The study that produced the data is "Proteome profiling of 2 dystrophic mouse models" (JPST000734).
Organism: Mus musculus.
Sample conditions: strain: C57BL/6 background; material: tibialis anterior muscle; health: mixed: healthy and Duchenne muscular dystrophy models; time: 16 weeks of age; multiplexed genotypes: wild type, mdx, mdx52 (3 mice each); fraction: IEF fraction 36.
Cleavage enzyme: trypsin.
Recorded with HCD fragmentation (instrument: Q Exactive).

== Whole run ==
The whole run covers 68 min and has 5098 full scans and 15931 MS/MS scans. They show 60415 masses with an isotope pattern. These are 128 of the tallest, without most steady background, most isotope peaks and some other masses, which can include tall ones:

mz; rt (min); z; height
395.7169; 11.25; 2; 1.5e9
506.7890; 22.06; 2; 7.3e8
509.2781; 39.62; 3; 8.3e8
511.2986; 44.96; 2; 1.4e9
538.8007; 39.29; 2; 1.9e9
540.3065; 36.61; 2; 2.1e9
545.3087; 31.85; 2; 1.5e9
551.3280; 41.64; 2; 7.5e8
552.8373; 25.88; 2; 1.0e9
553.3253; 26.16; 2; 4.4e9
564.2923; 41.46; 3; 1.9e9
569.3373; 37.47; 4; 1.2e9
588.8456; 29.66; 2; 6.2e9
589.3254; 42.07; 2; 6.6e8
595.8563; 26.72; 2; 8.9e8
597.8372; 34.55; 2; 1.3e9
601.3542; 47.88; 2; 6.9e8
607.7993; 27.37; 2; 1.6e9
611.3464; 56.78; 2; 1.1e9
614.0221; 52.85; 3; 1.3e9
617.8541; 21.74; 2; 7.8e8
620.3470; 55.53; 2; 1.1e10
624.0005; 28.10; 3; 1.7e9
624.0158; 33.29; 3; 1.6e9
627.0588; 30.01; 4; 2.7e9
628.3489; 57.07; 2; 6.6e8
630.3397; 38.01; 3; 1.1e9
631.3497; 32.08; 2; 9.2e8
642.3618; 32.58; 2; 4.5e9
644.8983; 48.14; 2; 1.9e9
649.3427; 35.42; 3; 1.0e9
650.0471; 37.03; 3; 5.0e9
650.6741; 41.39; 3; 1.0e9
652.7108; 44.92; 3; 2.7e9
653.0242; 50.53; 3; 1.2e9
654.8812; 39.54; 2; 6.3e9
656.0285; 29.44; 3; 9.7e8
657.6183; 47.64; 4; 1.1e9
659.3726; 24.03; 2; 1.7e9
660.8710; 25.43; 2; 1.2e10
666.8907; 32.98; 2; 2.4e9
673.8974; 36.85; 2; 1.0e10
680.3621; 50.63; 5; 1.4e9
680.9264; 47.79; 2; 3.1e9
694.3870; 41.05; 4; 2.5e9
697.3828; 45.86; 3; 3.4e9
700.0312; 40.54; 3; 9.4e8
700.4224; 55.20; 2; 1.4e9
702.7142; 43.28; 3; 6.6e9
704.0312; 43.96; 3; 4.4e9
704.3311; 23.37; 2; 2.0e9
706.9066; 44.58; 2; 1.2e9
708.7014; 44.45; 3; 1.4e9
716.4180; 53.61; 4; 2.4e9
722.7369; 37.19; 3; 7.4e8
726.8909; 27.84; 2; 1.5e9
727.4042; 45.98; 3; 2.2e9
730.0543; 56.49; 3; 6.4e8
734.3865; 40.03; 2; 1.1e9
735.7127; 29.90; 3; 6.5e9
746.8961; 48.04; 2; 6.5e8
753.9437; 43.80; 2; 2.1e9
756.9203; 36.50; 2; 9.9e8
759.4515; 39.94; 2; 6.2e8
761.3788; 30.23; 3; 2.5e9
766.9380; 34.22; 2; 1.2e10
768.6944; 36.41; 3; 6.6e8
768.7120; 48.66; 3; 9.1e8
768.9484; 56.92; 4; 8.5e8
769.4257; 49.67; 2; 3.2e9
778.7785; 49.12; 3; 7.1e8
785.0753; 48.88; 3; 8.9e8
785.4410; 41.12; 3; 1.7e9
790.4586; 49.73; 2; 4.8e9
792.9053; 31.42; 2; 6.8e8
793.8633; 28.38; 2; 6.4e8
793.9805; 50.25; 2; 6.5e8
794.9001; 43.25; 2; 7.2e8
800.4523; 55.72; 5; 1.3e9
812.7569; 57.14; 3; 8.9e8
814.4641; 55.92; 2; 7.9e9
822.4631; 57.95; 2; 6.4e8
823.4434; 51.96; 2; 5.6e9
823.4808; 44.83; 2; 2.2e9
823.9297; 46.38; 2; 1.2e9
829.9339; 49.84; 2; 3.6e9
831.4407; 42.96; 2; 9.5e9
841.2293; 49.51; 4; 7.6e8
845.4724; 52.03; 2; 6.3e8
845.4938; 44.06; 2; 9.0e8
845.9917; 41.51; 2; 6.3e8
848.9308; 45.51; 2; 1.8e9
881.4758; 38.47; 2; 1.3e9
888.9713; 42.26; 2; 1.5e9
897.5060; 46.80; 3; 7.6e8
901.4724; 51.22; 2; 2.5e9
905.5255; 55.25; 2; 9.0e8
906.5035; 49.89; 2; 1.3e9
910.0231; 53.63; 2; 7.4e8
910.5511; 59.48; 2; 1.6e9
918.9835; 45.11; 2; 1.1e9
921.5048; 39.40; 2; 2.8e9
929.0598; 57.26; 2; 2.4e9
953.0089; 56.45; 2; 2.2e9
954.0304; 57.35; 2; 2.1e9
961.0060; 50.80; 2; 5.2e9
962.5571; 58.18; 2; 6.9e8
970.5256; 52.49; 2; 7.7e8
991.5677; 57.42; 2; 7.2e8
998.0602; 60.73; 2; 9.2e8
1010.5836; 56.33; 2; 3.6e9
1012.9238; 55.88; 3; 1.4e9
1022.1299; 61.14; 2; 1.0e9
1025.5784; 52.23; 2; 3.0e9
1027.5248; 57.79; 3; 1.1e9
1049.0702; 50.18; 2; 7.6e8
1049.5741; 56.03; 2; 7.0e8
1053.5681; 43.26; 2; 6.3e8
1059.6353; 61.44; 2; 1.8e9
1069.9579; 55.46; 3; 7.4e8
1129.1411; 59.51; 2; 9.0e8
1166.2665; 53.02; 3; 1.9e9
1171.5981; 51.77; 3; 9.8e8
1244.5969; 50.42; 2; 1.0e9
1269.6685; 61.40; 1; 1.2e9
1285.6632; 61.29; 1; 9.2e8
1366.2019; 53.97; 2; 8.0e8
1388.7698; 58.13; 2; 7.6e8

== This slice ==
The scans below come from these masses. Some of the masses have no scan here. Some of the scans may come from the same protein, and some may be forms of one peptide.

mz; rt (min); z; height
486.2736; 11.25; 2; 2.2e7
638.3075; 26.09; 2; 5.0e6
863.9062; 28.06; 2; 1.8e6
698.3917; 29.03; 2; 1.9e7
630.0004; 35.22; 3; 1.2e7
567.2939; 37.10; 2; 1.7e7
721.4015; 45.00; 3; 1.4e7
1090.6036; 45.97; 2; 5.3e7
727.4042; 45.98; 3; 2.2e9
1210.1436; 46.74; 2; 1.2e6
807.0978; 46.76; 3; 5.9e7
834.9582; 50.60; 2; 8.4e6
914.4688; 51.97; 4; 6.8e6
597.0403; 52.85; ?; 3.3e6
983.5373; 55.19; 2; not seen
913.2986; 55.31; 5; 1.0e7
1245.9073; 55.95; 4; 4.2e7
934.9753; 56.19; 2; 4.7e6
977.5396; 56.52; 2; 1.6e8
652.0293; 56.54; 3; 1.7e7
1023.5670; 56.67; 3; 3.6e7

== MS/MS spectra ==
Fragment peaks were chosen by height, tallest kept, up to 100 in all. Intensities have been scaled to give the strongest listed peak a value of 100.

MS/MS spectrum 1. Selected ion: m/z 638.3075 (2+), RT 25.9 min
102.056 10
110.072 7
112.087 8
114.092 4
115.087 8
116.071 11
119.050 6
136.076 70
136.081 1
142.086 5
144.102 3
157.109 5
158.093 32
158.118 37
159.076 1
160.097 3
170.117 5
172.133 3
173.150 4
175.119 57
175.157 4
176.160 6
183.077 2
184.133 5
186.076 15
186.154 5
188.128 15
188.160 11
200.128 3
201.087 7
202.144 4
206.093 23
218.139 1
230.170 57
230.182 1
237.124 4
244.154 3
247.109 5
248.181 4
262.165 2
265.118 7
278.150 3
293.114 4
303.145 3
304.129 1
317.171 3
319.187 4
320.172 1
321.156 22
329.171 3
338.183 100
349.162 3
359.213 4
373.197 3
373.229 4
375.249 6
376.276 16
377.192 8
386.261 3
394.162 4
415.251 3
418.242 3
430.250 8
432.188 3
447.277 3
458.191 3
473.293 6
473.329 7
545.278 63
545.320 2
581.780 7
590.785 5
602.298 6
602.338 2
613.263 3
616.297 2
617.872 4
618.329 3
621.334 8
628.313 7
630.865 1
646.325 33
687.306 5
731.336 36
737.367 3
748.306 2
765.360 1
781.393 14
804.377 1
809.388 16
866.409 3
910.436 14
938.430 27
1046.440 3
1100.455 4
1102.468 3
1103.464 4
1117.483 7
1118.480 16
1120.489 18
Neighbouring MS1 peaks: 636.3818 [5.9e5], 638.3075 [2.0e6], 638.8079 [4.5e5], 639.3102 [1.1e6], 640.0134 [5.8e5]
Interpreted peaks: y1 +R 175.119, y2 +Y 338.183, y5 +TYE 731.336, b1 +[TMT6plex]-E[Methyl] 373.229, b2 +G 430.250, b3 +D 545.278, b4 +T 646.325, b5 +Y 809.388, b6 +E 938.430, y1-H2O 157.109, y1-NH3 158.093, y2-H2O 320.172, y2-NH3 321.156, y4-NH3 613.263, b4-H2O 628.313, a4 618.329, a5 781.393, a6 910.436, internal TY-CO 237.124, internal TY-H2O 247.109, internal TY 265.118, internal YE 293.114, internal TYE 394.162, immonium E 102.056, immonium R-NH3 112.087, immonium Y 136.076, intact tag 230.170
Peptide call: [TMT6plex]-E[Methyl]GDTYEYR
P(correct): 85%

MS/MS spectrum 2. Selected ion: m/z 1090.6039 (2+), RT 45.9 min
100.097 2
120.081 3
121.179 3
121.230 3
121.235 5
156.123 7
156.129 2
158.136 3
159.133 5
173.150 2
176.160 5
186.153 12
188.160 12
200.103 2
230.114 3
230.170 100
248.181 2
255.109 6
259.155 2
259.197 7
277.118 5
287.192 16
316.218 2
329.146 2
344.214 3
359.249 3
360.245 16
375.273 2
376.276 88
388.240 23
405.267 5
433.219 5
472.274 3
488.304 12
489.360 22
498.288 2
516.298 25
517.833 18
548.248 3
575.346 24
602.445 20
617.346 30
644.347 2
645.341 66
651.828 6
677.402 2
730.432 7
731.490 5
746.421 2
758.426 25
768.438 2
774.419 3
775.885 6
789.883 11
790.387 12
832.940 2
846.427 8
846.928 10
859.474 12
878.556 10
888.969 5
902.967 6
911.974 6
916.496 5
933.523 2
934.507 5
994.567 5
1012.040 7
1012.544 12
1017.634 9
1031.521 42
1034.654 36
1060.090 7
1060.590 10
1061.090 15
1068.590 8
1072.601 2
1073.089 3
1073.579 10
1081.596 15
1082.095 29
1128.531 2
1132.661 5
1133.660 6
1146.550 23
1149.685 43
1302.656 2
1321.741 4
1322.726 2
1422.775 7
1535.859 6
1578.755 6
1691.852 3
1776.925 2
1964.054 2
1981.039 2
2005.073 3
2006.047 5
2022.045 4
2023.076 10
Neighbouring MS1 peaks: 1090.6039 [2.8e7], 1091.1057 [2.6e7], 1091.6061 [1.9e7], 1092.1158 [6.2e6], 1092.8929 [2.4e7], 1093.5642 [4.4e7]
Interpreted peaks: y1 +K[TMT6plex] 376.276, y2 +I 489.360, y3 +L 602.445, y4 +E 731.490, y5 +F 878.556, y6 +R 1034.654, y7 +D 1149.685, y7++ 575.346, y9 +GD 1321.741, y10 +T 1422.775, y11 +I 1535.859, y11++ 768.438, b1 +[TMT6plex]-G 287.192, b2 +T 388.240, b3 +Q 516.298, b4 +E 645.341, b5 +I 758.426, b6 +T 859.474, b7 +G 916.496, b8 +D 1031.521, b9 +D 1146.550, b10 +R 1302.656, b10++ 651.828, b12 +FE 1578.755, b12++ 789.883, b13 +L 1691.852, b13++ 846.427, b14++ +I 902.967, y1-NH3 359.249, y6-NH3 1017.634, y7-NH3 1132.661, b3-H2O 498.288, b9-H2O 1128.531, a1 259.197, a2 360.245, a3 488.304, a4 617.346, a5 730.432, precursor-H2O++ 1081.596, precursor-NH3++ 1082.095, internal TQ 230.114, internal FE 277.118, internal RFE 433.219, internal DRFE 548.248, immonium F 120.081, intact tag 230.170, b12++ iso1 790.387, b13++ iso1 846.928, y7-NH3 iso1 1133.660
Peptide call: [TMT6plex]-GTQEITGDDRFELIK[TMT6plex]
P(correct): 99%

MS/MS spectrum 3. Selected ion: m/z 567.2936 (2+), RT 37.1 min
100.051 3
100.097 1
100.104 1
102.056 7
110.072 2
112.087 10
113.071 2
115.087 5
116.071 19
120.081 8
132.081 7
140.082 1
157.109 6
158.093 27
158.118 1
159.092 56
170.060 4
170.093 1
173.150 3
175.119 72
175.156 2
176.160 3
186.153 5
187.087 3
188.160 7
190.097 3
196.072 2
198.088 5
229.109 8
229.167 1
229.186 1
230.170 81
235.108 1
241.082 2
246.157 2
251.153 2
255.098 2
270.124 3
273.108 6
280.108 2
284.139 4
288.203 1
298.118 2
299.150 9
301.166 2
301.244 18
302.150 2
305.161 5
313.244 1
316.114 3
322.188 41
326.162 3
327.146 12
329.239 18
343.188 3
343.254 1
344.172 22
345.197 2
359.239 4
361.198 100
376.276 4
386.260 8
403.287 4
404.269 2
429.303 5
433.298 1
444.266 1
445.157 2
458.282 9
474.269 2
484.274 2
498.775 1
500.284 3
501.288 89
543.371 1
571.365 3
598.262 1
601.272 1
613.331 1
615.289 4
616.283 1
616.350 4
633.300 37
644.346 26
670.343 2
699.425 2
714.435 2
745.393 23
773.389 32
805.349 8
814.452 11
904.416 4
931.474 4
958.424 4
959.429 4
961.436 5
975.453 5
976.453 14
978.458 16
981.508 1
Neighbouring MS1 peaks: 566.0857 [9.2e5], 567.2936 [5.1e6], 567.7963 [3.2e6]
Interpreted peaks: y1 +R 175.119, y2 +W 361.198, y4 +E[Methyl]E 633.300, y6 +GD 805.349, b1 +[TMT6plex]-V 329.239, b2 +G 386.260, b3 +D 501.288, b4 +E[Methyl] 644.346, b5 +E 773.389, y1-H2O 157.109, y1-NH3 158.093, y2-H2O 343.188, y2-NH3 344.172, y4-H2O 615.289, a1 301.244, a4 616.350, a5 745.393, internal E[Methyl]E-H2O 255.098, internal E[Methyl]E 273.108, internal GDE[Methyl] 316.114, internal GDE[Methyl]E 445.157, immonium E 102.056, immonium R-NH3 112.087, immonium W 159.092, intact tag 230.170
Peptide call: [TMT6plex]-VGDE[Methyl]EWR
P(correct): 90%

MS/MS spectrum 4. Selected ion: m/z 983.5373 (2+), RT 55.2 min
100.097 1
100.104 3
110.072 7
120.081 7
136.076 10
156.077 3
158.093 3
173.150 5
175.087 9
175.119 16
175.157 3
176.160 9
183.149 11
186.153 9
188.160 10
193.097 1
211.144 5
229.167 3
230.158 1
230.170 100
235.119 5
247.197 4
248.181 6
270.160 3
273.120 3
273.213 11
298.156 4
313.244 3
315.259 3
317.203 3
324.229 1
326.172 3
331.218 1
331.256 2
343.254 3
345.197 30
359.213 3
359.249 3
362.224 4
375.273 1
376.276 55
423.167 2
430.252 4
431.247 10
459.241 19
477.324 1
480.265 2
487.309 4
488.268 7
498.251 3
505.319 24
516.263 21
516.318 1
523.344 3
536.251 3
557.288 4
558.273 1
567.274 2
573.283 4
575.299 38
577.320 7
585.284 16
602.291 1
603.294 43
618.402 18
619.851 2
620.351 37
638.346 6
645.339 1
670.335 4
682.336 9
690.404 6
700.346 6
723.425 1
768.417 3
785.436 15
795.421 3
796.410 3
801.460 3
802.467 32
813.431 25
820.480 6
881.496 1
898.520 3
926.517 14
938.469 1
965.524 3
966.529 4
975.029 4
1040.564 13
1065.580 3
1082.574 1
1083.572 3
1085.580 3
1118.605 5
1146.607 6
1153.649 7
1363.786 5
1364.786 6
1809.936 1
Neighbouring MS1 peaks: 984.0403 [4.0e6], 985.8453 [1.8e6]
Interpreted peaks: y1 +K[TMT6plex] 376.276, y2 +E 505.319, y3 +L 618.402, y4 +W[Oxidation] 820.480, y6 +GY 1040.564, y7 +L 1153.649, y9 +PI 1363.786, b1 +[TMT6plex]-D 345.197, b2 +N 459.241, b3 +G 516.263, b4 +S 603.294, b5 +P 700.346, b6 +I 813.431, b7 +L 926.517, b9 +GY 1146.607, y1-NH3 359.249, y2-H2O 487.309, y4-H2O 802.467, b3-H2O 498.251, b4-H2O 585.284, b5-H2O 682.336, b6-H2O 795.421, b6-NH3 796.410, b8-H2O 965.524, a1 317.203, a2 431.247, a3 488.268, a4 575.299, a6 785.436, a7 898.520, a9 1118.605, precursor-NH3++ 975.029, internal PI-CO 183.149, internal PI 211.144, internal PIL 324.229, internal GYW[Oxidation] 423.167, internal LGYW[Oxidation] 536.251, immonium Y 136.076, intact tag 230.170, y9 iso1 1364.786
Peptide call: [TMT6plex]-DNGSPILGYW[Oxidation]LEK[TMT6plex]
P(correct): 90%

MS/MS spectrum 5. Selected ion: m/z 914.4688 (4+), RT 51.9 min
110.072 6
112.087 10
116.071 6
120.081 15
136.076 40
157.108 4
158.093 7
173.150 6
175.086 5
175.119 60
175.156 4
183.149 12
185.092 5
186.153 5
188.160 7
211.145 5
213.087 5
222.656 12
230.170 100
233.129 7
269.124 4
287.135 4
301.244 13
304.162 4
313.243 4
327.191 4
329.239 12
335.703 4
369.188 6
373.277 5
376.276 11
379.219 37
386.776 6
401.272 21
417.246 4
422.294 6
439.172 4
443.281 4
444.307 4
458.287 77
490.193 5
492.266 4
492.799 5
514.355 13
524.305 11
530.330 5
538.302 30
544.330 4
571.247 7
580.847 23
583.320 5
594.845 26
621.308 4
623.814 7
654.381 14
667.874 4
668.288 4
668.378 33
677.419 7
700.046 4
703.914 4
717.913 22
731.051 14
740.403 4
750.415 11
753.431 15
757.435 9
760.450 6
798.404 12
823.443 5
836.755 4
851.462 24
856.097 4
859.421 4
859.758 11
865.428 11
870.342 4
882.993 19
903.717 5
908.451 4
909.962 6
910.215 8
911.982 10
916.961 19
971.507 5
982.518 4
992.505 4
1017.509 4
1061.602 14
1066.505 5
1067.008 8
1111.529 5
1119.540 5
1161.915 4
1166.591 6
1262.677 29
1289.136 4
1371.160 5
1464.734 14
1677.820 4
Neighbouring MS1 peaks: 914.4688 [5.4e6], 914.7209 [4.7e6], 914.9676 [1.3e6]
Interpreted peaks: y1 +R 175.119, y2 +E 304.162, y3 +I 417.246, y4 +L 530.330, y6 +GY 750.415, y7 +T 851.462, y9 +PI 1061.602, y12 +GGS 1262.677, y14 +SD 1464.734, y17++ +RPD 916.961, b1 +[TMT6plex]-V 329.239, b2 +N 443.281, b4++ +K[TMT6plex]D 458.287, b5++ +C[Carbamidomethyl] 538.302, b6++ +I 594.845, b7++ +F 668.378, b8++ +V 717.913, b9++ +A 753.431, b11++ +W[Oxidation]D 911.982, b14+++ +RPD 731.051, b16+++ +SD 798.404, b19+++ +GGS 865.428, y1-H2O 157.108, y1-NH3 158.093, y2-NH3 287.135, y17-NH3++ 908.451, y19-H2O++ 1066.505, y19-NH3++ 1067.008, b19-NH3++ 1289.136, a1 301.244, precursor-H2O++++ 909.962, precursor-NH3++++ 910.215, internal PI-CO 183.149, internal SP 185.092, internal PI 211.145, internal PD 213.087, internal DRP 369.188, immonium R-NH3 112.087, immonium F 120.081, immonium Y 136.076, intact tag 230.170
Peptide call: [TMT6plex]-VNK[TMT6plex]DC[Carbamidomethyl]IFVAW[Oxidation]DRPDSDGGSPITGYLIER
P(correct): 70%

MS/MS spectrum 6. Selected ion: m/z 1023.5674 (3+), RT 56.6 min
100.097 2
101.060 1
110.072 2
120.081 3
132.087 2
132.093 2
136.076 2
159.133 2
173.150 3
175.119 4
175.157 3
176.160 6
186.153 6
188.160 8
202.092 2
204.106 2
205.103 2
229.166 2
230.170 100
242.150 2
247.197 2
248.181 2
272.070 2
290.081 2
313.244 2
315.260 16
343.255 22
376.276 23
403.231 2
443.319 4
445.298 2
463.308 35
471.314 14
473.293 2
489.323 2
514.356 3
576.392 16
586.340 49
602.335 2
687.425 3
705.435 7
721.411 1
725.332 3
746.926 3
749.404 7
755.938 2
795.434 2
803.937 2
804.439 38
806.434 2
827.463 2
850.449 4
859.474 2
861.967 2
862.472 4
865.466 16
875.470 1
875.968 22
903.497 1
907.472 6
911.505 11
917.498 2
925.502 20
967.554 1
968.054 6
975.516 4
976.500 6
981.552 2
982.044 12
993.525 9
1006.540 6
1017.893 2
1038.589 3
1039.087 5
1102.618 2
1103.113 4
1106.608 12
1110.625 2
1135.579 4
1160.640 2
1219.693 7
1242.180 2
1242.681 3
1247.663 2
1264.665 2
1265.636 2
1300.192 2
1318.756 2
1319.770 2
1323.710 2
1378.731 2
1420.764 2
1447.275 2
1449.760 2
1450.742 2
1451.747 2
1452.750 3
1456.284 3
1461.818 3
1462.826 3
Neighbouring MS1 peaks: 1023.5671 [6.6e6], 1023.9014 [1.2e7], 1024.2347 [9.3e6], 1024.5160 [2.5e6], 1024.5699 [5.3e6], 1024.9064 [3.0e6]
Interpreted peaks: y1 +K[TMT6plex] 376.276, y2 +S 463.308, y3 +I 576.392, y4 +E 705.435, y5 +C[Carbamidomethyl] 865.466, y6 +Q 993.525, y7 +L 1106.608, y8 +I 1219.693, y9 +V 1318.756, y10 +E[Methyl] 1461.818, y12++ +K[TMT6plex]D 967.554, y16++ 1160.640, y17++ +Y 1242.180, b1 +[TMT6plex]-L 343.255, b2 +Q 471.314, b3 +D 586.340, b4 +Y 749.404, b5 +T 850.449, b6 +G 907.472, b7 +V 1006.540, b8 +E 1135.579, b9++ +K[TMT6plex] 746.926, b10++ +D 804.439, b11++ +E[Methyl] 875.968, b12++ +V 925.502, b13++ +I 982.044, b14++ +L 1038.589, b15++ +Q 1102.618, y2-H2O 445.298, y4-H2O 687.425, y6-H2O 975.516, y6-NH3 976.500, b10-H2O++ 795.434, a1 315.260, a2 443.319, a4 721.411, precursor-NH3+++ 1017.893, internal LQ 242.150, internal C[Carbamidomethyl]E-H2O 272.070, internal C[Carbamidomethyl]E 290.081, internal K[TMT6plex]D 473.293, internal EK[TMT6plex]D 602.335, immonium Y 136.076, intact tag 230.170, b14++ iso1 1039.087, b15++ iso1 1103.113, y17++ iso1 1242.681, y9 iso1 1319.770, y10 iso1 1462.826
Peptide call: [TMT6plex]-LQDYTGVEK[TMT6plex]DE[Methyl]VILQC[Carbamidomethyl]EISK[TMT6plex]
P(correct): 90%

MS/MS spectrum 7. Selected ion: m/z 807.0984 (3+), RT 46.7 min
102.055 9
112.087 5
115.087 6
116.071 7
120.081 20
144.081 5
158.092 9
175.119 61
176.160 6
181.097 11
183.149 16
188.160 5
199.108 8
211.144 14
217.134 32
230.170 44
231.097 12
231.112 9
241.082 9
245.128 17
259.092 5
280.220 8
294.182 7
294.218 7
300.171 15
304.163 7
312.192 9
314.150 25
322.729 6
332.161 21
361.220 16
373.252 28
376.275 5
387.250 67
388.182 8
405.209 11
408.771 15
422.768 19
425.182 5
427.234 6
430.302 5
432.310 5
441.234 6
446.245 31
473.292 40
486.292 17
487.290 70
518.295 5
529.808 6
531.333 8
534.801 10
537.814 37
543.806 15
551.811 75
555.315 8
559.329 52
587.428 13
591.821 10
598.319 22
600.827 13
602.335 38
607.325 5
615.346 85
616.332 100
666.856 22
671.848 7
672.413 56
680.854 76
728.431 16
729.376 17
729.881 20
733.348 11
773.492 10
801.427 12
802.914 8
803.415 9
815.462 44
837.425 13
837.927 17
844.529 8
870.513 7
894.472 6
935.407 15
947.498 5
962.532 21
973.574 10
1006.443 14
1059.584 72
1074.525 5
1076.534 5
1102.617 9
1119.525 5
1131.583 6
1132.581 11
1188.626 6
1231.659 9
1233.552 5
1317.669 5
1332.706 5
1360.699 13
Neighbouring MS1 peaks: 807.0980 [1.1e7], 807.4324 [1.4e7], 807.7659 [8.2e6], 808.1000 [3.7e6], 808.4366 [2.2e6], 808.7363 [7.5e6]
Interpreted peaks: y1 +R 175.119, y2 +E 304.163, y3 +T 405.209, y4 +L 518.295, y5 +P 615.346, y6 +L 728.431, y7 +S 815.462, y8 +F 962.532, y9 +P 1059.584, y10 +E 1188.626, y11 +E 1317.669, b1 +[TMT6plex]-K[TMT6plex] 587.428, b1++ 294.218, b2++ +G 322.729, b3 +E 773.492, b3++ 387.250, b4 +A 844.529, b4++ 422.768, b5 +E 973.574, b5++ 487.290, b6 +E 1102.617, b6++ 551.811, b7 +E 1231.659, b7++ 616.332, b8 +E 1360.699, b8++ 680.854, b9++ +P 729.376, b10++ +F 802.914, y1-NH3 158.092, y3-NH3 388.182, y5-NH3 598.319, b7-H2O++ 607.325, b8-H2O++ 671.848, b11-H2O++ 837.425, a8 1332.706, precursor-NH3+++ 801.427, internal LP-CO 183.149, internal LP 211.144, internal PF-CO 217.134, internal TE 231.097, internal EE-H2O 241.082, internal PF 245.128, internal EE 259.092, internal PLT-H2O 294.182, internal PLT 312.192, internal PFS-H2O 314.150, internal PFS 332.161, internal PLTE 441.234, immonium E 102.055, immonium R-NH3 112.087, immonium F 120.081, intact tag 230.170, b9++ iso1 729.881, b10++ iso1 803.415, b11-H2O++ iso1 837.927
Peptide call: [TMT6plex]-K[TMT6plex]GEAEEEEPFSLPLTER
P(correct): 99%

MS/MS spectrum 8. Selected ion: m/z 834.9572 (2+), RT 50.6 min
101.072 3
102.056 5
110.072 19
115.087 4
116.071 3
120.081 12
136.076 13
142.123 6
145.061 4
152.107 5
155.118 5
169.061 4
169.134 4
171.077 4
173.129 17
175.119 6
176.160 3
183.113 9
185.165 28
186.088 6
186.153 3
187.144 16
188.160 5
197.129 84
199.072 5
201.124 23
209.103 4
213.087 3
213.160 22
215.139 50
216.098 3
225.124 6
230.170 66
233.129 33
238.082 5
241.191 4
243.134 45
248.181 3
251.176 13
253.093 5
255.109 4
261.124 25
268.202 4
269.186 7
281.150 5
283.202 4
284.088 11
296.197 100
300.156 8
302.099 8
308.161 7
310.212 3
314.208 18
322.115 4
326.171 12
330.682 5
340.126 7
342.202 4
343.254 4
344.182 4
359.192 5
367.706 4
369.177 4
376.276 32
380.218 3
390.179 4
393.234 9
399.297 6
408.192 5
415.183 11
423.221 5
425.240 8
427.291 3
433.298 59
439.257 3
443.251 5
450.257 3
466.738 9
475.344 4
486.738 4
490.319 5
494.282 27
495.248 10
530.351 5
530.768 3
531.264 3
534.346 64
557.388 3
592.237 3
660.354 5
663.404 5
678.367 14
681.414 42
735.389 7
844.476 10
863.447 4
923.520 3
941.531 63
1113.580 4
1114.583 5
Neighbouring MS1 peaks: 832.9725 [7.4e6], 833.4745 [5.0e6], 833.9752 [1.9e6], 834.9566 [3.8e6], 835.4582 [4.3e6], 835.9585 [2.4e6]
Interpreted peaks: y1 +K[TMT6plex] 376.276, y2 +G 433.298, y3 +T 534.346, y4 +F 681.414, y5 +Y 844.476, y6 +P 941.531, y8 +GD 1113.580, b2 +LT 215.139, b3 +V 314.208, b4 +L 427.291, y4-H2O 663.404, y6-H2O 923.520, b2-H2O 197.129, b3-H2O 296.197, a2 187.144, a4 399.297, internal TV-CO 173.129, internal TV-H2O 183.113, internal VL-CO 185.165, internal TV 201.124, internal DP 213.087, internal VL 213.160, internal LE-H2O 225.124, internal PY-CO 233.129, internal LE 243.134, internal PY 261.124, internal EGD-H2O 284.088, internal LEG 300.156, internal EGD 302.099, internal VLE 342.202, internal PYF 408.192, internal LEGD 415.183, internal TVLE 443.251, immonium E 102.056, immonium F 120.081, immonium Y 136.076, intact tag 230.170, y8 iso1 1114.583
Peptide call: LTVLEGDPYFTGK[TMT6plex]
P(correct): 99%

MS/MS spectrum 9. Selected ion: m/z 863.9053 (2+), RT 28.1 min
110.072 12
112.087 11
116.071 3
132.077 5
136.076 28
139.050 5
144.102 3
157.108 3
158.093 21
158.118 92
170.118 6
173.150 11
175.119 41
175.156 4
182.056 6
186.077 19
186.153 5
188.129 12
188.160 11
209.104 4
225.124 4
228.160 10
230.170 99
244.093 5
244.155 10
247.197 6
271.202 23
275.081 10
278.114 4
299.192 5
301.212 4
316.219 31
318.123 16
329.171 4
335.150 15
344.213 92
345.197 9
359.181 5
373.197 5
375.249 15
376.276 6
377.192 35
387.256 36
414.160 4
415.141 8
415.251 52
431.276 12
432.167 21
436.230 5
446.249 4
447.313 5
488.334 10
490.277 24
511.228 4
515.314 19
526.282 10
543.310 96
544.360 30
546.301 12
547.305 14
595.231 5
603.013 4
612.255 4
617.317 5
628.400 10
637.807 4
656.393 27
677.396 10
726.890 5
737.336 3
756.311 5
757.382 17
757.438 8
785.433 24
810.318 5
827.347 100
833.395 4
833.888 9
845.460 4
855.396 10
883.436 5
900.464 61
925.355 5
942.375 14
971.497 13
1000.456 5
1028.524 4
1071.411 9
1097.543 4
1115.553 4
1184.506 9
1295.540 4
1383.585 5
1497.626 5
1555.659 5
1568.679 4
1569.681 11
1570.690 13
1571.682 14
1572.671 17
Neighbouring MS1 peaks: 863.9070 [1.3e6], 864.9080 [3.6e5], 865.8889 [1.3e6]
Interpreted peaks: y1 +R 175.119, y2 +C[Carbamidomethyl] 335.150, y4 +YN 612.255, y6 +GS 756.311, y7 +A 827.347, y8 +D 942.375, y9 +E 1071.411, y10 +L 1184.506, y12 +AQ 1383.585, b1 +[TMT6plex]-N 344.213, b2 +A 415.251, b3 +Q 543.310, b4 +L 656.393, b5 +E 785.433, b6 +D 900.464, b7 +A 971.497, b8 +G 1028.524, b9 +S 1115.553, y1-H2O 157.108, y1-NH3 158.093, y2-NH3 318.123, y3-NH3 432.167, y4-NH3 595.231, y7-NH3 810.318, y8-NH3 925.355, y11-NH3 1295.540, b3-NH3 526.282, b6-NH3 883.436, b9-H2O 1097.543, a1 316.219, a2 387.256, a3 515.314, a4 628.400, a5 757.438, precursor-NH3++ 855.396, internal DAG 244.093, internal NC[Carbamidomethyl] 275.081, internal YN 278.114, immonium R-NH3 112.087, immonium Y 136.076, intact tag 230.170
Peptide call: [TMT6plex]-NAQLEDAGSYNC[Carbamidomethyl]R
P(correct): 99%

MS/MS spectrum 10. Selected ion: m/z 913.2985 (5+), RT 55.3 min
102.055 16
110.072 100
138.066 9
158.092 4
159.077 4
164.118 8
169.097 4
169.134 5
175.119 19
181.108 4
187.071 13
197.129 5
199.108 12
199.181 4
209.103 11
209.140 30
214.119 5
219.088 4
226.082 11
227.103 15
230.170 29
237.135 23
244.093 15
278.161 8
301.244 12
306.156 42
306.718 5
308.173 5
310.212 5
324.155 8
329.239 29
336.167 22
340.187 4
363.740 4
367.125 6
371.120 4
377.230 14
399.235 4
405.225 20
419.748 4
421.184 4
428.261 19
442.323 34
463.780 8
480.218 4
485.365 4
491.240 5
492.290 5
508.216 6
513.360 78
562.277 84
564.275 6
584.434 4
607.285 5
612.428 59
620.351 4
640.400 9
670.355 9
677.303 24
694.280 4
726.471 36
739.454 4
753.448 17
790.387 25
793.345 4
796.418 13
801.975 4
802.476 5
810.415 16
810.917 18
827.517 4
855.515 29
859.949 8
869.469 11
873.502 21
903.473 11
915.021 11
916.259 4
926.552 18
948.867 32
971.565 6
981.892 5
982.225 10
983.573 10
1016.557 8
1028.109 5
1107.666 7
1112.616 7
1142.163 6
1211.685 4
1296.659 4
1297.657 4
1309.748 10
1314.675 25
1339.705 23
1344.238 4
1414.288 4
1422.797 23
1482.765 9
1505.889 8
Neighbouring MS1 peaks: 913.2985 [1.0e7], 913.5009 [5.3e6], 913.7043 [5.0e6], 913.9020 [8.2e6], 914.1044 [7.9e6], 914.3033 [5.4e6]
Interpreted peaks: y1 +R 175.119, y4 +NMA 491.240, y5 +A 562.277, y6 +D 677.303, y7 +L 790.387, y8 +I 903.473, y9 +L 1016.557, y12 +PPE 1339.705, y12++ 670.355, y15++ +RLE 869.469, y19++ 1211.685, y21++ +PV 1309.748, y21+++ 873.502, y23++ +PE 1422.797, y23+++ 948.867, y24+++ +V 981.892, b1 +[TMT6plex]-V 329.239, b2 +L 442.323, b3 +A 513.360, b4 +V 612.428, b5 +N 726.471, b6 +E 855.515, b7 +A 926.552, b8 +G 983.573, b9 +E 1112.616, b11 +SD 1314.675, b13 +PA 1482.765, b14++ +H 810.415, b15++ +V 859.949, y1-NH3 158.092, y23-NH3++ 1414.288, b11-H2O 1296.659, b11-NH3 1297.657, a1 301.244, a3 485.365, a4 584.434, a6 827.517, internal GE-CO 159.077, internal PA 169.097, internal VP-CO 169.134, internal AH-CO 181.108, internal GE 187.071, internal VP 197.129, internal PE-CO 199.108, internal AH 209.103, internal HV-CO 209.140, internal VN 214.119, internal NE-H2O 226.082, internal PE 227.103, internal HV 237.135, internal NE 244.093, internal PAH 306.156, internal AHV 308.173, internal PVL 310.212, internal PEP 324.155, internal LEP 340.187, internal RLE 399.235, internal PAHV 405.225, internal DPAH 421.184, immonium E 102.055, immonium H 110.072, intact tag 230.170, b14++ iso1 810.917, y24+++ iso1 982.225
Peptide call: [TMT6plex]-VLAVNEAGESDPAHVPEPVLVK[TMT6plex]DRLEPPELILDANMAR
P(correct): 99%

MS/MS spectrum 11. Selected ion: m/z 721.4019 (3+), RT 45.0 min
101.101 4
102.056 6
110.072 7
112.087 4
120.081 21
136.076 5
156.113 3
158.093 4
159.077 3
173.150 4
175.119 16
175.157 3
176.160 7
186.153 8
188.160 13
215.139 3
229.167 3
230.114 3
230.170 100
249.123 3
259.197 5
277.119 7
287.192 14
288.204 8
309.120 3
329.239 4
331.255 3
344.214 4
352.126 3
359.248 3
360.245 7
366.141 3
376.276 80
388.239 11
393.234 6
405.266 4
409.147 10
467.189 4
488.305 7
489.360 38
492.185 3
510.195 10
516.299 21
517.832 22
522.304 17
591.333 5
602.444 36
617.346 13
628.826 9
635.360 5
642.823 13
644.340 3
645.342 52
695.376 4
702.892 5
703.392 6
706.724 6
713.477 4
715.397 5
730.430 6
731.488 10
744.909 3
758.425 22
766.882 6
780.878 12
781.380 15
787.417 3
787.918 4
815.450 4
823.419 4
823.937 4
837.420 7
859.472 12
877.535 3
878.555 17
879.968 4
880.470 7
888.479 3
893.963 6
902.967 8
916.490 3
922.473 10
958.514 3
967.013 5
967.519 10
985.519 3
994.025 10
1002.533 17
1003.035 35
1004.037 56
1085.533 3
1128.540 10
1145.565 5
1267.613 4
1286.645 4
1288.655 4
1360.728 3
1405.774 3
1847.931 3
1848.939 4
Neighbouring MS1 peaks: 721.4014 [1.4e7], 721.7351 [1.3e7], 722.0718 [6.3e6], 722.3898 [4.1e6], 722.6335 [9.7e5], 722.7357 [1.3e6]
Interpreted peaks: y1 +K[TMT6plex] 376.276, y2 +I 489.360, y3 +L 602.444, y4 +E 731.488, y5 +F 878.555, y6++ +R 517.832, y10++ 702.892, b1 +[TMT6plex]-G 287.192, b2 +T 388.239, b3 +Q 516.299, b4 +E 645.342, b5 +I 758.425, b6 +T 859.472, b7 +G 916.490, b9 +DD[Dehydrated] 1128.540, b10++ +R 642.823, b12++ +FE 780.878, b13++ +L 837.420, b14++ +I 893.963, y1-NH3 359.248, y4-H2O 713.477, b10-NH3 1267.613, a1 259.197, a2 360.245, a3 488.305, a4 617.346, a5 730.430, precursor-H2O+++ 715.397, internal TG 159.077, internal IT 215.139, internal TQ 230.114, internal FE-CO 249.123, internal FE 277.119, immonium E 102.056, immonium R-NH3 112.087, immonium F 120.081, intact tag 230.170, y10++ iso1 703.392, b12++ iso1 781.380
Peptide call: [TMT6plex]-GTQEITGDD[Dehydrated]RFELIK[TMT6plex]
P(correct): 45%
Not ruled out: [TMT6plex]-GTQEITGD[Dehydrated]DRFELIK[TMT6plex], 45%
These differ only in where the modification sits.

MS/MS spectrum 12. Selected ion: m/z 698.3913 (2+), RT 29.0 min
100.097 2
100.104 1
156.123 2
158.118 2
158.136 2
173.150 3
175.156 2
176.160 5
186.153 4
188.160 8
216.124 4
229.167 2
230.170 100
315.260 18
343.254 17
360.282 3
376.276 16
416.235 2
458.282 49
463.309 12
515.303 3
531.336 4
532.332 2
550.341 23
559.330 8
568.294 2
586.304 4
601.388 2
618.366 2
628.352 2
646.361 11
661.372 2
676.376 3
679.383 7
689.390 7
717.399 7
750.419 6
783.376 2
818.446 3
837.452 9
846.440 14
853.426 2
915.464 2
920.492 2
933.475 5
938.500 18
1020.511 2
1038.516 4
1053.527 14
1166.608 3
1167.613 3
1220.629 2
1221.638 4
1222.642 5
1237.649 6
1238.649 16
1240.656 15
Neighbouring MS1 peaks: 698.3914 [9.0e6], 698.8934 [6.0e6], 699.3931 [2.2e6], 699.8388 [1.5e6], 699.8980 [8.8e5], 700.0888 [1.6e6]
Interpreted peaks: y1 +K[TMT6plex] 376.276, y2 +S 463.309, y3 +S 550.341, y4 +E 679.383, y5 +A 750.419, y6 +S 837.452, y7 +T 938.500, y8 +D 1053.527, b1 +[TMT6plex]-I 343.254, b2 +D 458.282, b3 +T 559.330, b4 +S 646.361, b5 +A 717.399, b6 +E 846.440, b7 +S 933.475, b8 +S 1020.511, y3-H2O 532.332, y4-H2O 661.372, y7-H2O 920.492, b4-H2O 628.352, b7-H2O 915.464, a1 315.260, a3 531.336, a4 618.366, a6 818.446, precursor-H2O++ 689.390, intact tag 230.170
Peptide call: [TMT6plex]-IDTSAESSK[TMT6plex]
P(correct): 99%

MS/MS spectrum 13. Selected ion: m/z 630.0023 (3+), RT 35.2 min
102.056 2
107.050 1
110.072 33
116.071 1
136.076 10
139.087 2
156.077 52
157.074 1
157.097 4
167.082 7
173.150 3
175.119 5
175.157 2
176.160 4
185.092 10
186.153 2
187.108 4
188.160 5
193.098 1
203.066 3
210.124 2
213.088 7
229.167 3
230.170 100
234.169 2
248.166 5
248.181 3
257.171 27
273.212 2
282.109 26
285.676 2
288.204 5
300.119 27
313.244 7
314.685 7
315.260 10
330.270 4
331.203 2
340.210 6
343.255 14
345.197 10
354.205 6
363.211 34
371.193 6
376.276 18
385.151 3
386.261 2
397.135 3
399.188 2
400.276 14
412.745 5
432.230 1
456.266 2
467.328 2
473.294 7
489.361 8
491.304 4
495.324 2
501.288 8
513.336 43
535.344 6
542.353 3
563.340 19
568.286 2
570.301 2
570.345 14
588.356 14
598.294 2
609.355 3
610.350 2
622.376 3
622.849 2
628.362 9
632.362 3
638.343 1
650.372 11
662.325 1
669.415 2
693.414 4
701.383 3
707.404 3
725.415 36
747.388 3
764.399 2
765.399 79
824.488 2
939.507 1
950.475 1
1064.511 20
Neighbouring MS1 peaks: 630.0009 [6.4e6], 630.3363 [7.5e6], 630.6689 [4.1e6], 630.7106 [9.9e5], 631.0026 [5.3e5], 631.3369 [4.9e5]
Interpreted peaks: y1 +H 156.077, y2 +K[TMT6plex] 513.336, y2++ 257.171, y3 +D 628.362, y3++ 314.685, y4 +P 725.415, y4++ 363.211, y5 +V 824.488, y5++ 412.745, y6 +D 939.507, b1 +[TMT6plex]-I 343.255, b2 +G 400.276, b3 +Y 563.340, b4 +S 650.372, b5 +D 765.399, b8 +PSD 1064.511, y2-H2O 495.324, y3-H2O 610.350, y4-H2O 707.404, y4-H2O++ 354.205, b4-H2O 632.362, b5-H2O 747.388, a1 315.260, a3 535.344, a4 622.376, internal PS-CO 157.097, internal PS-H2O 167.082, internal PS 185.092, internal SD 203.066, internal DP 213.088, internal SDP-H2O 282.109, internal SDP 300.119, internal PSDV 399.188, internal DK[TMT6plex] 473.294, internal PDK[TMT6plex] 570.345, internal VPDK[TMT6plex] 669.415, immonium H 110.072, immonium Y 136.076, intact tag 230.170
Peptide call: [TMT6plex]-IGYSDPSDVPDK[TMT6plex]H
P(correct): 99%

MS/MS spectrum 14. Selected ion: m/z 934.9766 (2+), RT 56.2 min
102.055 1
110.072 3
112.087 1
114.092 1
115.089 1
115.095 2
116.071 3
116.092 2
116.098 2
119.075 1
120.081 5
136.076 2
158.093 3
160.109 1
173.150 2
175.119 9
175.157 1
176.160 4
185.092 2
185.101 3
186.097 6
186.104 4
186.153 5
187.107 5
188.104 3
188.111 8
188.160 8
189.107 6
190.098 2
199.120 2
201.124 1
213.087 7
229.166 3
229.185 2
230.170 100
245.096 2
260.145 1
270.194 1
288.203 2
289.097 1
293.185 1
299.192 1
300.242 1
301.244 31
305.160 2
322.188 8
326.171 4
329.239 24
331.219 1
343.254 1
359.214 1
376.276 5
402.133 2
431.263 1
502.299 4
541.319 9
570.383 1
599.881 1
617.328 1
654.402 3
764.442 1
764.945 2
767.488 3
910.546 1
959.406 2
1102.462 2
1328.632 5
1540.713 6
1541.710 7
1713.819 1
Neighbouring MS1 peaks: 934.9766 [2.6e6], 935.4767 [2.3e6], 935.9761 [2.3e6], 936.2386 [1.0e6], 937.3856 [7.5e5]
Interpreted peaks: y1 +R 175.119, y2 +F 322.188, y7 959.406, y8 +E[Methyl] 1102.462, y10 +LL 1328.632, y12 +PD 1540.713, b1 +[TMT6plex]-V 329.239, b3 +PD 541.319, b4 +L 654.402, b5 +L 767.488, b6 +E[Methyl] 910.546, y1-NH3 158.093, y2-NH3 305.160, a1 301.244, internal PDL 326.171, immonium E 102.055, immonium R-NH3 112.087, immonium F 120.081, immonium Y 136.076, intact tag 230.170, y12 iso1 1541.710
Peptide call: [TMT6plex]-VPDLLE[Methyl]GC[Carbamidomethyl]QYEFR
P(correct): 90%

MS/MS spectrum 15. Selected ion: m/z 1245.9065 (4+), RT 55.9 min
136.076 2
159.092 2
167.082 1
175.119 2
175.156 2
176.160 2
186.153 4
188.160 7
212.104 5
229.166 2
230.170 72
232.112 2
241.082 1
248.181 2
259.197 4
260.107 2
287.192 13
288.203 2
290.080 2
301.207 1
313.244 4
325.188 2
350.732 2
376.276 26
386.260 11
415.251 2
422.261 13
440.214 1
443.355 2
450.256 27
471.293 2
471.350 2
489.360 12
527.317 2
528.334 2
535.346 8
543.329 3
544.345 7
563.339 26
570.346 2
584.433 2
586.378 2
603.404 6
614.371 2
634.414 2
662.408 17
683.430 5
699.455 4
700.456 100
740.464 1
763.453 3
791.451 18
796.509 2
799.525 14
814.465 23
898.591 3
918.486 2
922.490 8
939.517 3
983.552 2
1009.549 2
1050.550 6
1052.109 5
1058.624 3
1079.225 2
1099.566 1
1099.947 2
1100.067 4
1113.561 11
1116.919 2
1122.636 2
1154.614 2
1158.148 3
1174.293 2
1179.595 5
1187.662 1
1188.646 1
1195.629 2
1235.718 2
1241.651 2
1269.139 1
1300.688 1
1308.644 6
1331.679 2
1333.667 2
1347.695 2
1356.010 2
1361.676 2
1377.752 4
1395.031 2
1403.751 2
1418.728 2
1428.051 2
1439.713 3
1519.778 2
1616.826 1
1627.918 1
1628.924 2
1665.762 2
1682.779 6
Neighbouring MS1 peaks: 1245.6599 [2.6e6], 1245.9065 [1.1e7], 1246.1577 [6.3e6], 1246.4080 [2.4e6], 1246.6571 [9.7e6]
Interpreted peaks: y1 +K[TMT6plex] 376.276, y2 +L 489.360, y3 +N 603.404, y4 +P 700.456, y4++ 350.732, y5 +V 799.525, y6 +V 898.591, y7 +C[Carbamidomethyl] 1058.624, y8 +E 1187.662, y9 +C[Carbamidomethyl] 1347.695, y10 +A 1418.728, y11 +T 1519.778, y14++ +K[TMT6plex]LL 1052.109, y16++ +PD 1158.148, y20++ 1377.752, y22+++ +WK[TMT6plex] 1099.947, b1 +[TMT6plex]-G 287.192, b2 +Y 450.256, b3 +I 563.339, b4 +V 662.408, b5 +E 791.451, b6 +M 922.490, b7 +Q 1050.550, b8 +E 1179.595, b9 +E 1308.644, b13 1682.779, b15++ +WK[TMT6plex] 1113.561, y2-H2O 471.350, y3-NH3 586.378, y4-NH3 683.430, b13-NH3 1665.762, a1 259.197, a2 422.261, a3 535.346, a4 634.414, a5 763.453, internal PN 212.104, internal MQ-CO 232.112, internal MQ 260.107, internal C[Carbamidomethyl]E 290.080, internal PNL 325.188, internal PVNE 440.214, internal WK[TMT6plex] 544.345, internal PDK[TMT6plex] 570.346, internal K[TMT6plex]LL 584.433, internal WK[TMT6plex]PV 740.464, internal PDK[TMT6plex]LL 796.509, immonium Y 136.076, immonium W 159.092, intact tag 230.170
Peptide call: [TMT6plex]-GYIVEMQEEGTTDWK[TMT6plex]PVNEPDK[TMT6plex]LLTAC[Carbamidomethyl]EC[Carbamidomethyl]VVPNLK[TMT6plex] with an M+1 precursor
P(correct): 65%
Not ruled out: [TMT6plex]-GYIVEMQEEGTTDWK[TMT6plex]PVN[Deamidated]EPDK[TMT6plex]LLTAC[Carbamidomethyl]EC[Carbamidomethyl]VVPNLK[TMT6plex], 20%
Either deamidation, or the instrument picked a heavier isotope.

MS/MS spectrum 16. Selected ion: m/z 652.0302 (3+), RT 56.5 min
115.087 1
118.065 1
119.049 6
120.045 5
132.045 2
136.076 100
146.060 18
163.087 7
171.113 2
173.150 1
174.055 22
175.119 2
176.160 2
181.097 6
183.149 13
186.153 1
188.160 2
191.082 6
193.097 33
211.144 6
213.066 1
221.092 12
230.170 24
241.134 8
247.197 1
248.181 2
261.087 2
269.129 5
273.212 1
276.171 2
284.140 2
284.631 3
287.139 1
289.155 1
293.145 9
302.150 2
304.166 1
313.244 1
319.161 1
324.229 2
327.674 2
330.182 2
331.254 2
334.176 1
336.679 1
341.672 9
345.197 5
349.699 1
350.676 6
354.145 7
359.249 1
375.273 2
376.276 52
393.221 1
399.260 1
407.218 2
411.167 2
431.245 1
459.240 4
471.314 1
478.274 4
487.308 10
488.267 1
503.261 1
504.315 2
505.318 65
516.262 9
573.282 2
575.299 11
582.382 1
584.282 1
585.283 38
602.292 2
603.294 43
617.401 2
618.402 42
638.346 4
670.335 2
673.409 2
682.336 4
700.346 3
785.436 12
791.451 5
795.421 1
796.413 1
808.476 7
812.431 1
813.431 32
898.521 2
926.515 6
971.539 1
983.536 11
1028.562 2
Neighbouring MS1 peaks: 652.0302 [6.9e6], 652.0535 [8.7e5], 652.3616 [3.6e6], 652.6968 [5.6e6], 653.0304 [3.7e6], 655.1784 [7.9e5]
Compared with scan 4, the neutral mass is about 11.99 Da lighter. The peaks in common include scan 4's b3, b4, b5, b6, b7, y1, y2 and y3. Shifted by that mass: that scan's y4 to 808.476, y6 to 1028.562.
Interpreted peaks: y1 +K[TMT6plex] 376.276, y2 +E 505.318, y3 +L 618.402, y4 +W[Trp->Kynurenin] 808.476, y5 +Y 971.539, y6 +G 1028.562, b1 +[TMT6plex]-D 345.197, b2 +N 459.240, b3 +G 516.262, b4 +S 603.294, b5 +P 700.346, b6 +I 813.431, b7 +L 926.515, b8 +G 983.536, y1-NH3 359.249, y2-H2O 487.308, y4-NH3 791.451, b4-H2O 585.283, b5-H2O 682.336, b6-H2O 795.421, a2 431.245, a3 488.267, a4 575.299, a6 785.436, a7 898.521, internal LG 171.113, internal PI-CO 183.149, internal GY-CO 193.097, internal PI 211.144, internal GY 221.092, internal W[Trp->Kynurenin]L-CO 276.171, internal W[Trp->Kynurenin]L 304.166, internal PIL 324.229, internal LGY 334.176, internal YW[Trp->Kynurenin] 354.145, internal GYW[Trp->Kynurenin] 411.167, immonium Y 136.076, intact tag 230.170
Peptide call: [TMT6plex]-DNGSPILGYW[Trp->Kynurenin]LEK[TMT6plex]
P(correct): 90%

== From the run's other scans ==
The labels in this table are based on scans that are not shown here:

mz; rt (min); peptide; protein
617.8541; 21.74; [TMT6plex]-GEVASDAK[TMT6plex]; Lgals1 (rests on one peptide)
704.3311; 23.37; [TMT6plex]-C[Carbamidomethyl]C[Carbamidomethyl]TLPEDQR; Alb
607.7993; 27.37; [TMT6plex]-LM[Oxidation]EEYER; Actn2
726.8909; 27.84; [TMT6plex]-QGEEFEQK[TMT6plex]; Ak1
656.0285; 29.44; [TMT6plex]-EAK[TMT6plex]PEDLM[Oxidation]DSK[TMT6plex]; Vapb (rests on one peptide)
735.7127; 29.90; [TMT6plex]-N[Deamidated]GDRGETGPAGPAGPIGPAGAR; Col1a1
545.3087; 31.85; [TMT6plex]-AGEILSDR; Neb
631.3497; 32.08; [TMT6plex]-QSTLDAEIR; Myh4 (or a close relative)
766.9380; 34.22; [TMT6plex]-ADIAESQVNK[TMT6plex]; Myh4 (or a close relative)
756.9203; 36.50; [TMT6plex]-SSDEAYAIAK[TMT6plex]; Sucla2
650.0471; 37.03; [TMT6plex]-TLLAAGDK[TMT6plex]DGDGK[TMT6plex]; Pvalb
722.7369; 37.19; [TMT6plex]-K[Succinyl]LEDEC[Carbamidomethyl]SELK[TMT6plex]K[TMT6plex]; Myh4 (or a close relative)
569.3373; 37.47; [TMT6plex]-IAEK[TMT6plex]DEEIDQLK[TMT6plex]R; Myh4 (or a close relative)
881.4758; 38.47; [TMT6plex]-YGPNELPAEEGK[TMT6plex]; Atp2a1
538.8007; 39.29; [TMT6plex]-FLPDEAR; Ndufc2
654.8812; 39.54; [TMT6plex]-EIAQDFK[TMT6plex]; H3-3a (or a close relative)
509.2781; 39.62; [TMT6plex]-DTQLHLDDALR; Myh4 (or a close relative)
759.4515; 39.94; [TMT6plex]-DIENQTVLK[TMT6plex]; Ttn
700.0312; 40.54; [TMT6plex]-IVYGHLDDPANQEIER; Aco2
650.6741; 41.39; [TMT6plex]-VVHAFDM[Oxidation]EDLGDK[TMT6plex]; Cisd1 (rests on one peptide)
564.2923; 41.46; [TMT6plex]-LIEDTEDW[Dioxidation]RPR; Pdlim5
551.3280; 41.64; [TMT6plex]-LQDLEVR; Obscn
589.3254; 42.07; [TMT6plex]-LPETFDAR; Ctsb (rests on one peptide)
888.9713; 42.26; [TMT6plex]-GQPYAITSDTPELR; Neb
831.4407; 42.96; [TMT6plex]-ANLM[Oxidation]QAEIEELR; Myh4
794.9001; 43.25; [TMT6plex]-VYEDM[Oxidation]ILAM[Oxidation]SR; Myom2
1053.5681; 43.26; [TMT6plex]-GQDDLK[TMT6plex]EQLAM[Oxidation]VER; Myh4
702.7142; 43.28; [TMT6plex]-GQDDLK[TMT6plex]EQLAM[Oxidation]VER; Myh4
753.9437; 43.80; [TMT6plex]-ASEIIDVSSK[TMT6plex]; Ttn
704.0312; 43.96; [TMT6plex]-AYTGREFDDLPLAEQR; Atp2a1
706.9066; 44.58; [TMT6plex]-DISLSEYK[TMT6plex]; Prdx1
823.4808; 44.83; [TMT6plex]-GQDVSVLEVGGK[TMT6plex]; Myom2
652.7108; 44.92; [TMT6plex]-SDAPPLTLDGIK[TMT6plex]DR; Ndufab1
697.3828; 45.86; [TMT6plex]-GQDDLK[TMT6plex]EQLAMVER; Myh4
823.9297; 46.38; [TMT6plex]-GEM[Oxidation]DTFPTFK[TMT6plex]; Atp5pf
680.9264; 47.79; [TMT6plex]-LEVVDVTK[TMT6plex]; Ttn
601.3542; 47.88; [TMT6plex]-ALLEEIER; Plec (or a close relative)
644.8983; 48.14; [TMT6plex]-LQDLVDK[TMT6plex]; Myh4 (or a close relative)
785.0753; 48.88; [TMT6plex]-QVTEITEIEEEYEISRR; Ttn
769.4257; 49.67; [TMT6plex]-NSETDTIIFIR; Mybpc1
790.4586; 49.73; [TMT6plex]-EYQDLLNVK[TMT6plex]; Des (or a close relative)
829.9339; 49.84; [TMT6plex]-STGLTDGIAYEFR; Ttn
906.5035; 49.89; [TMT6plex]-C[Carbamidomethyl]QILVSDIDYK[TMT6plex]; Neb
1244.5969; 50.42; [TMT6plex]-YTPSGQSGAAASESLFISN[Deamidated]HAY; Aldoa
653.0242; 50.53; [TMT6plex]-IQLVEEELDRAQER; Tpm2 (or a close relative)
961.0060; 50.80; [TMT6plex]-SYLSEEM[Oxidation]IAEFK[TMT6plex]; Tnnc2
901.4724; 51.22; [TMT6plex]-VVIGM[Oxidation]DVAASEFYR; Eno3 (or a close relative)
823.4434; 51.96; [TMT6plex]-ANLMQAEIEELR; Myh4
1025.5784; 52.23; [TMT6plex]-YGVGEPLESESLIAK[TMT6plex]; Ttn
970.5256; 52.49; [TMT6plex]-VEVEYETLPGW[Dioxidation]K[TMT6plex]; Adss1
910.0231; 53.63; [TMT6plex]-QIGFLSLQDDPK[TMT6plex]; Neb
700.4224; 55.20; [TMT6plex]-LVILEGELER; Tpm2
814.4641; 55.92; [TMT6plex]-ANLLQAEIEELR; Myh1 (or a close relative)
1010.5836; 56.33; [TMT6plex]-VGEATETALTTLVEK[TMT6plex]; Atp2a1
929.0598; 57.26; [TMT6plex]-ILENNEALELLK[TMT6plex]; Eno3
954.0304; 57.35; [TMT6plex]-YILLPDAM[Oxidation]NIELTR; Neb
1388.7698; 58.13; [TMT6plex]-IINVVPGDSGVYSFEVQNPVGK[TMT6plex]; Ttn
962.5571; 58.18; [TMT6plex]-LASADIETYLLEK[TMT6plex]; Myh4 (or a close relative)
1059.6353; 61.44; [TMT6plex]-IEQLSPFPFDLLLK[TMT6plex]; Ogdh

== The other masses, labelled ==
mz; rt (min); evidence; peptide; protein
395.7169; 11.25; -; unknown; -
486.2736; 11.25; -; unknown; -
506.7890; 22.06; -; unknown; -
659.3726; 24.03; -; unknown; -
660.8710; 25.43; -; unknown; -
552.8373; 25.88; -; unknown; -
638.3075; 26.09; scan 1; [TMT6plex]-E[Methyl]GDTYEYR; Ttn
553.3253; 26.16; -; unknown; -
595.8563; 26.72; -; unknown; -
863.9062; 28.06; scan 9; [TMT6plex]-NAQLEDAGSYNC[Carbamidomethyl]R; Ttn
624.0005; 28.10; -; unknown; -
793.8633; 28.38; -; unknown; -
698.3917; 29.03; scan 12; [TMT6plex]-IDTSAESSK[TMT6plex]; Ttn
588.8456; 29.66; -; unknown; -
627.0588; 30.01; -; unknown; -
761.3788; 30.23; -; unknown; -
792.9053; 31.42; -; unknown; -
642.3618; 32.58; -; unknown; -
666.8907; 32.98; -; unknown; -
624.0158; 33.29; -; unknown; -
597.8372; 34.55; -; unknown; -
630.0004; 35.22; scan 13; [TMT6plex]-IGYSDPSDVPDK[TMT6plex]H; Ttn
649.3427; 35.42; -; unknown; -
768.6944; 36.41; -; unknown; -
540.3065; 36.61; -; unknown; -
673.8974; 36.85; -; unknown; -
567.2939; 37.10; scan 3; [TMT6plex]-VGDE[Methyl]EWR; Ttn
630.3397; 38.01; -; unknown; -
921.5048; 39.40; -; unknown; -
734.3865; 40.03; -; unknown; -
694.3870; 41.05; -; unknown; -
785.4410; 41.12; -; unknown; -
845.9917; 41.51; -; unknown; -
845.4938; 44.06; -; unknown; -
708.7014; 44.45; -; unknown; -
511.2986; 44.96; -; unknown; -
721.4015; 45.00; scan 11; [TMT6plex]-GTQEITGDD[Dehydrated]RFELIK[TMT6plex] (site uncertain); Ttn
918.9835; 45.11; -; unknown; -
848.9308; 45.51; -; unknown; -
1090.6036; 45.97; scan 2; [TMT6plex]-GTQEITGDDRFELIK[TMT6plex]; Ttn
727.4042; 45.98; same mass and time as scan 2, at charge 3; [TMT6plex]-GTQEITGDDRFELIK[TMT6plex]; Ttn
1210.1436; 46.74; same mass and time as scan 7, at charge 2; [TMT6plex]-K[TMT6plex]GEAEEEEPFSLPLTER; Ttn
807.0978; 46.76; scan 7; [TMT6plex]-K[TMT6plex]GEAEEEEPFSLPLTER; Ttn
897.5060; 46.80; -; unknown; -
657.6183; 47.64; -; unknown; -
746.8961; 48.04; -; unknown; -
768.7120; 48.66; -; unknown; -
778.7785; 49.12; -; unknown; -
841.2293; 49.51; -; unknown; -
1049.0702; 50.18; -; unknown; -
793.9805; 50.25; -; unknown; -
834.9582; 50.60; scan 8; LTVLEGDPYFTGK[TMT6plex]; Ttn
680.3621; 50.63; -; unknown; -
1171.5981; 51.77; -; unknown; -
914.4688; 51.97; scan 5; [TMT6plex]-VNK[TMT6plex]DC[Carbamidomethyl]IFVAW[Oxidation]DRPDSDGGSPITGYLIER (uncertain); Ttn, if the peptide is right
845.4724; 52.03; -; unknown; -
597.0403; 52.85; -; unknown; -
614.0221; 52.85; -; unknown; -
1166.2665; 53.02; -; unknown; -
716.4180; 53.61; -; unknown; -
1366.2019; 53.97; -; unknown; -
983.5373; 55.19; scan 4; [TMT6plex]-DNGSPILGYW[Oxidation]LEK[TMT6plex]; Ttn
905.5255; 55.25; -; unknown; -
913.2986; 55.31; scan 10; [TMT6plex]-VLAVNEAGESDPAHVPEPVLVK[TMT6plex]DRLEPPELILDANMAR; Ttn
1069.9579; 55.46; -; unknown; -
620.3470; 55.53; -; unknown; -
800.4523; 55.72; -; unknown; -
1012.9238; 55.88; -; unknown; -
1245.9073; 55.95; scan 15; [TMT6plex]-GYIVEMQEEGTTDWK[TMT6plex]PVNEPDK[TMT6plex]LLTAC[Carbamidomethyl]EC[Carbamidomethyl]VVPNLK[TMT6plex] with an M+1 precursor (uncertain); Ttn
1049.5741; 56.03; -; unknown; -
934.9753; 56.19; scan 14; [TMT6plex]-VPDLLE[Methyl]GC[Carbamidomethyl]QYEFR; Ttn
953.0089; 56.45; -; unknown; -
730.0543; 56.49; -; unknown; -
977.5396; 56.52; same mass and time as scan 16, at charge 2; [TMT6plex]-DNGSPILGYW[Trp->Kynurenin]LEK[TMT6plex]; Ttn
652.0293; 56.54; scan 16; [TMT6plex]-DNGSPILGYW[Trp->Kynurenin]LEK[TMT6plex]; Ttn
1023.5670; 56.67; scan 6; [TMT6plex]-LQDYTGVEK[TMT6plex]DE[Methyl]VILQC[Carbamidomethyl]EISK[TMT6plex]; Ttn
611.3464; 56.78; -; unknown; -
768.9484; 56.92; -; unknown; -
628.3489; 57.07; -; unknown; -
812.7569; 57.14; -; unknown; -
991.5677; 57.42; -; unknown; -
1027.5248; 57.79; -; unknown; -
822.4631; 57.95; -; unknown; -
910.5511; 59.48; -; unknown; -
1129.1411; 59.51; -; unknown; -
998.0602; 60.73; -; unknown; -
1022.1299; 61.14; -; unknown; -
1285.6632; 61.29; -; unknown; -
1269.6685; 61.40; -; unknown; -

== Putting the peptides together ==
- Scans 1, 2, 3, 4, 6, 7, 8, 9, 10, 11, 12, 13, 14, 15 and 16: 13 peptides of Titin (Ttn, A2ASS6). These scans cover residues 13664-13678, 13800-13832, 14312-14324, 16526-16542, 16717-16729, 17527-17561, 18572-18579, 18862-18874, 18943-18949, 18978-19015, 20041-20049 and 21459-21471 of its 35213 residues. Scan 5 may belong here too.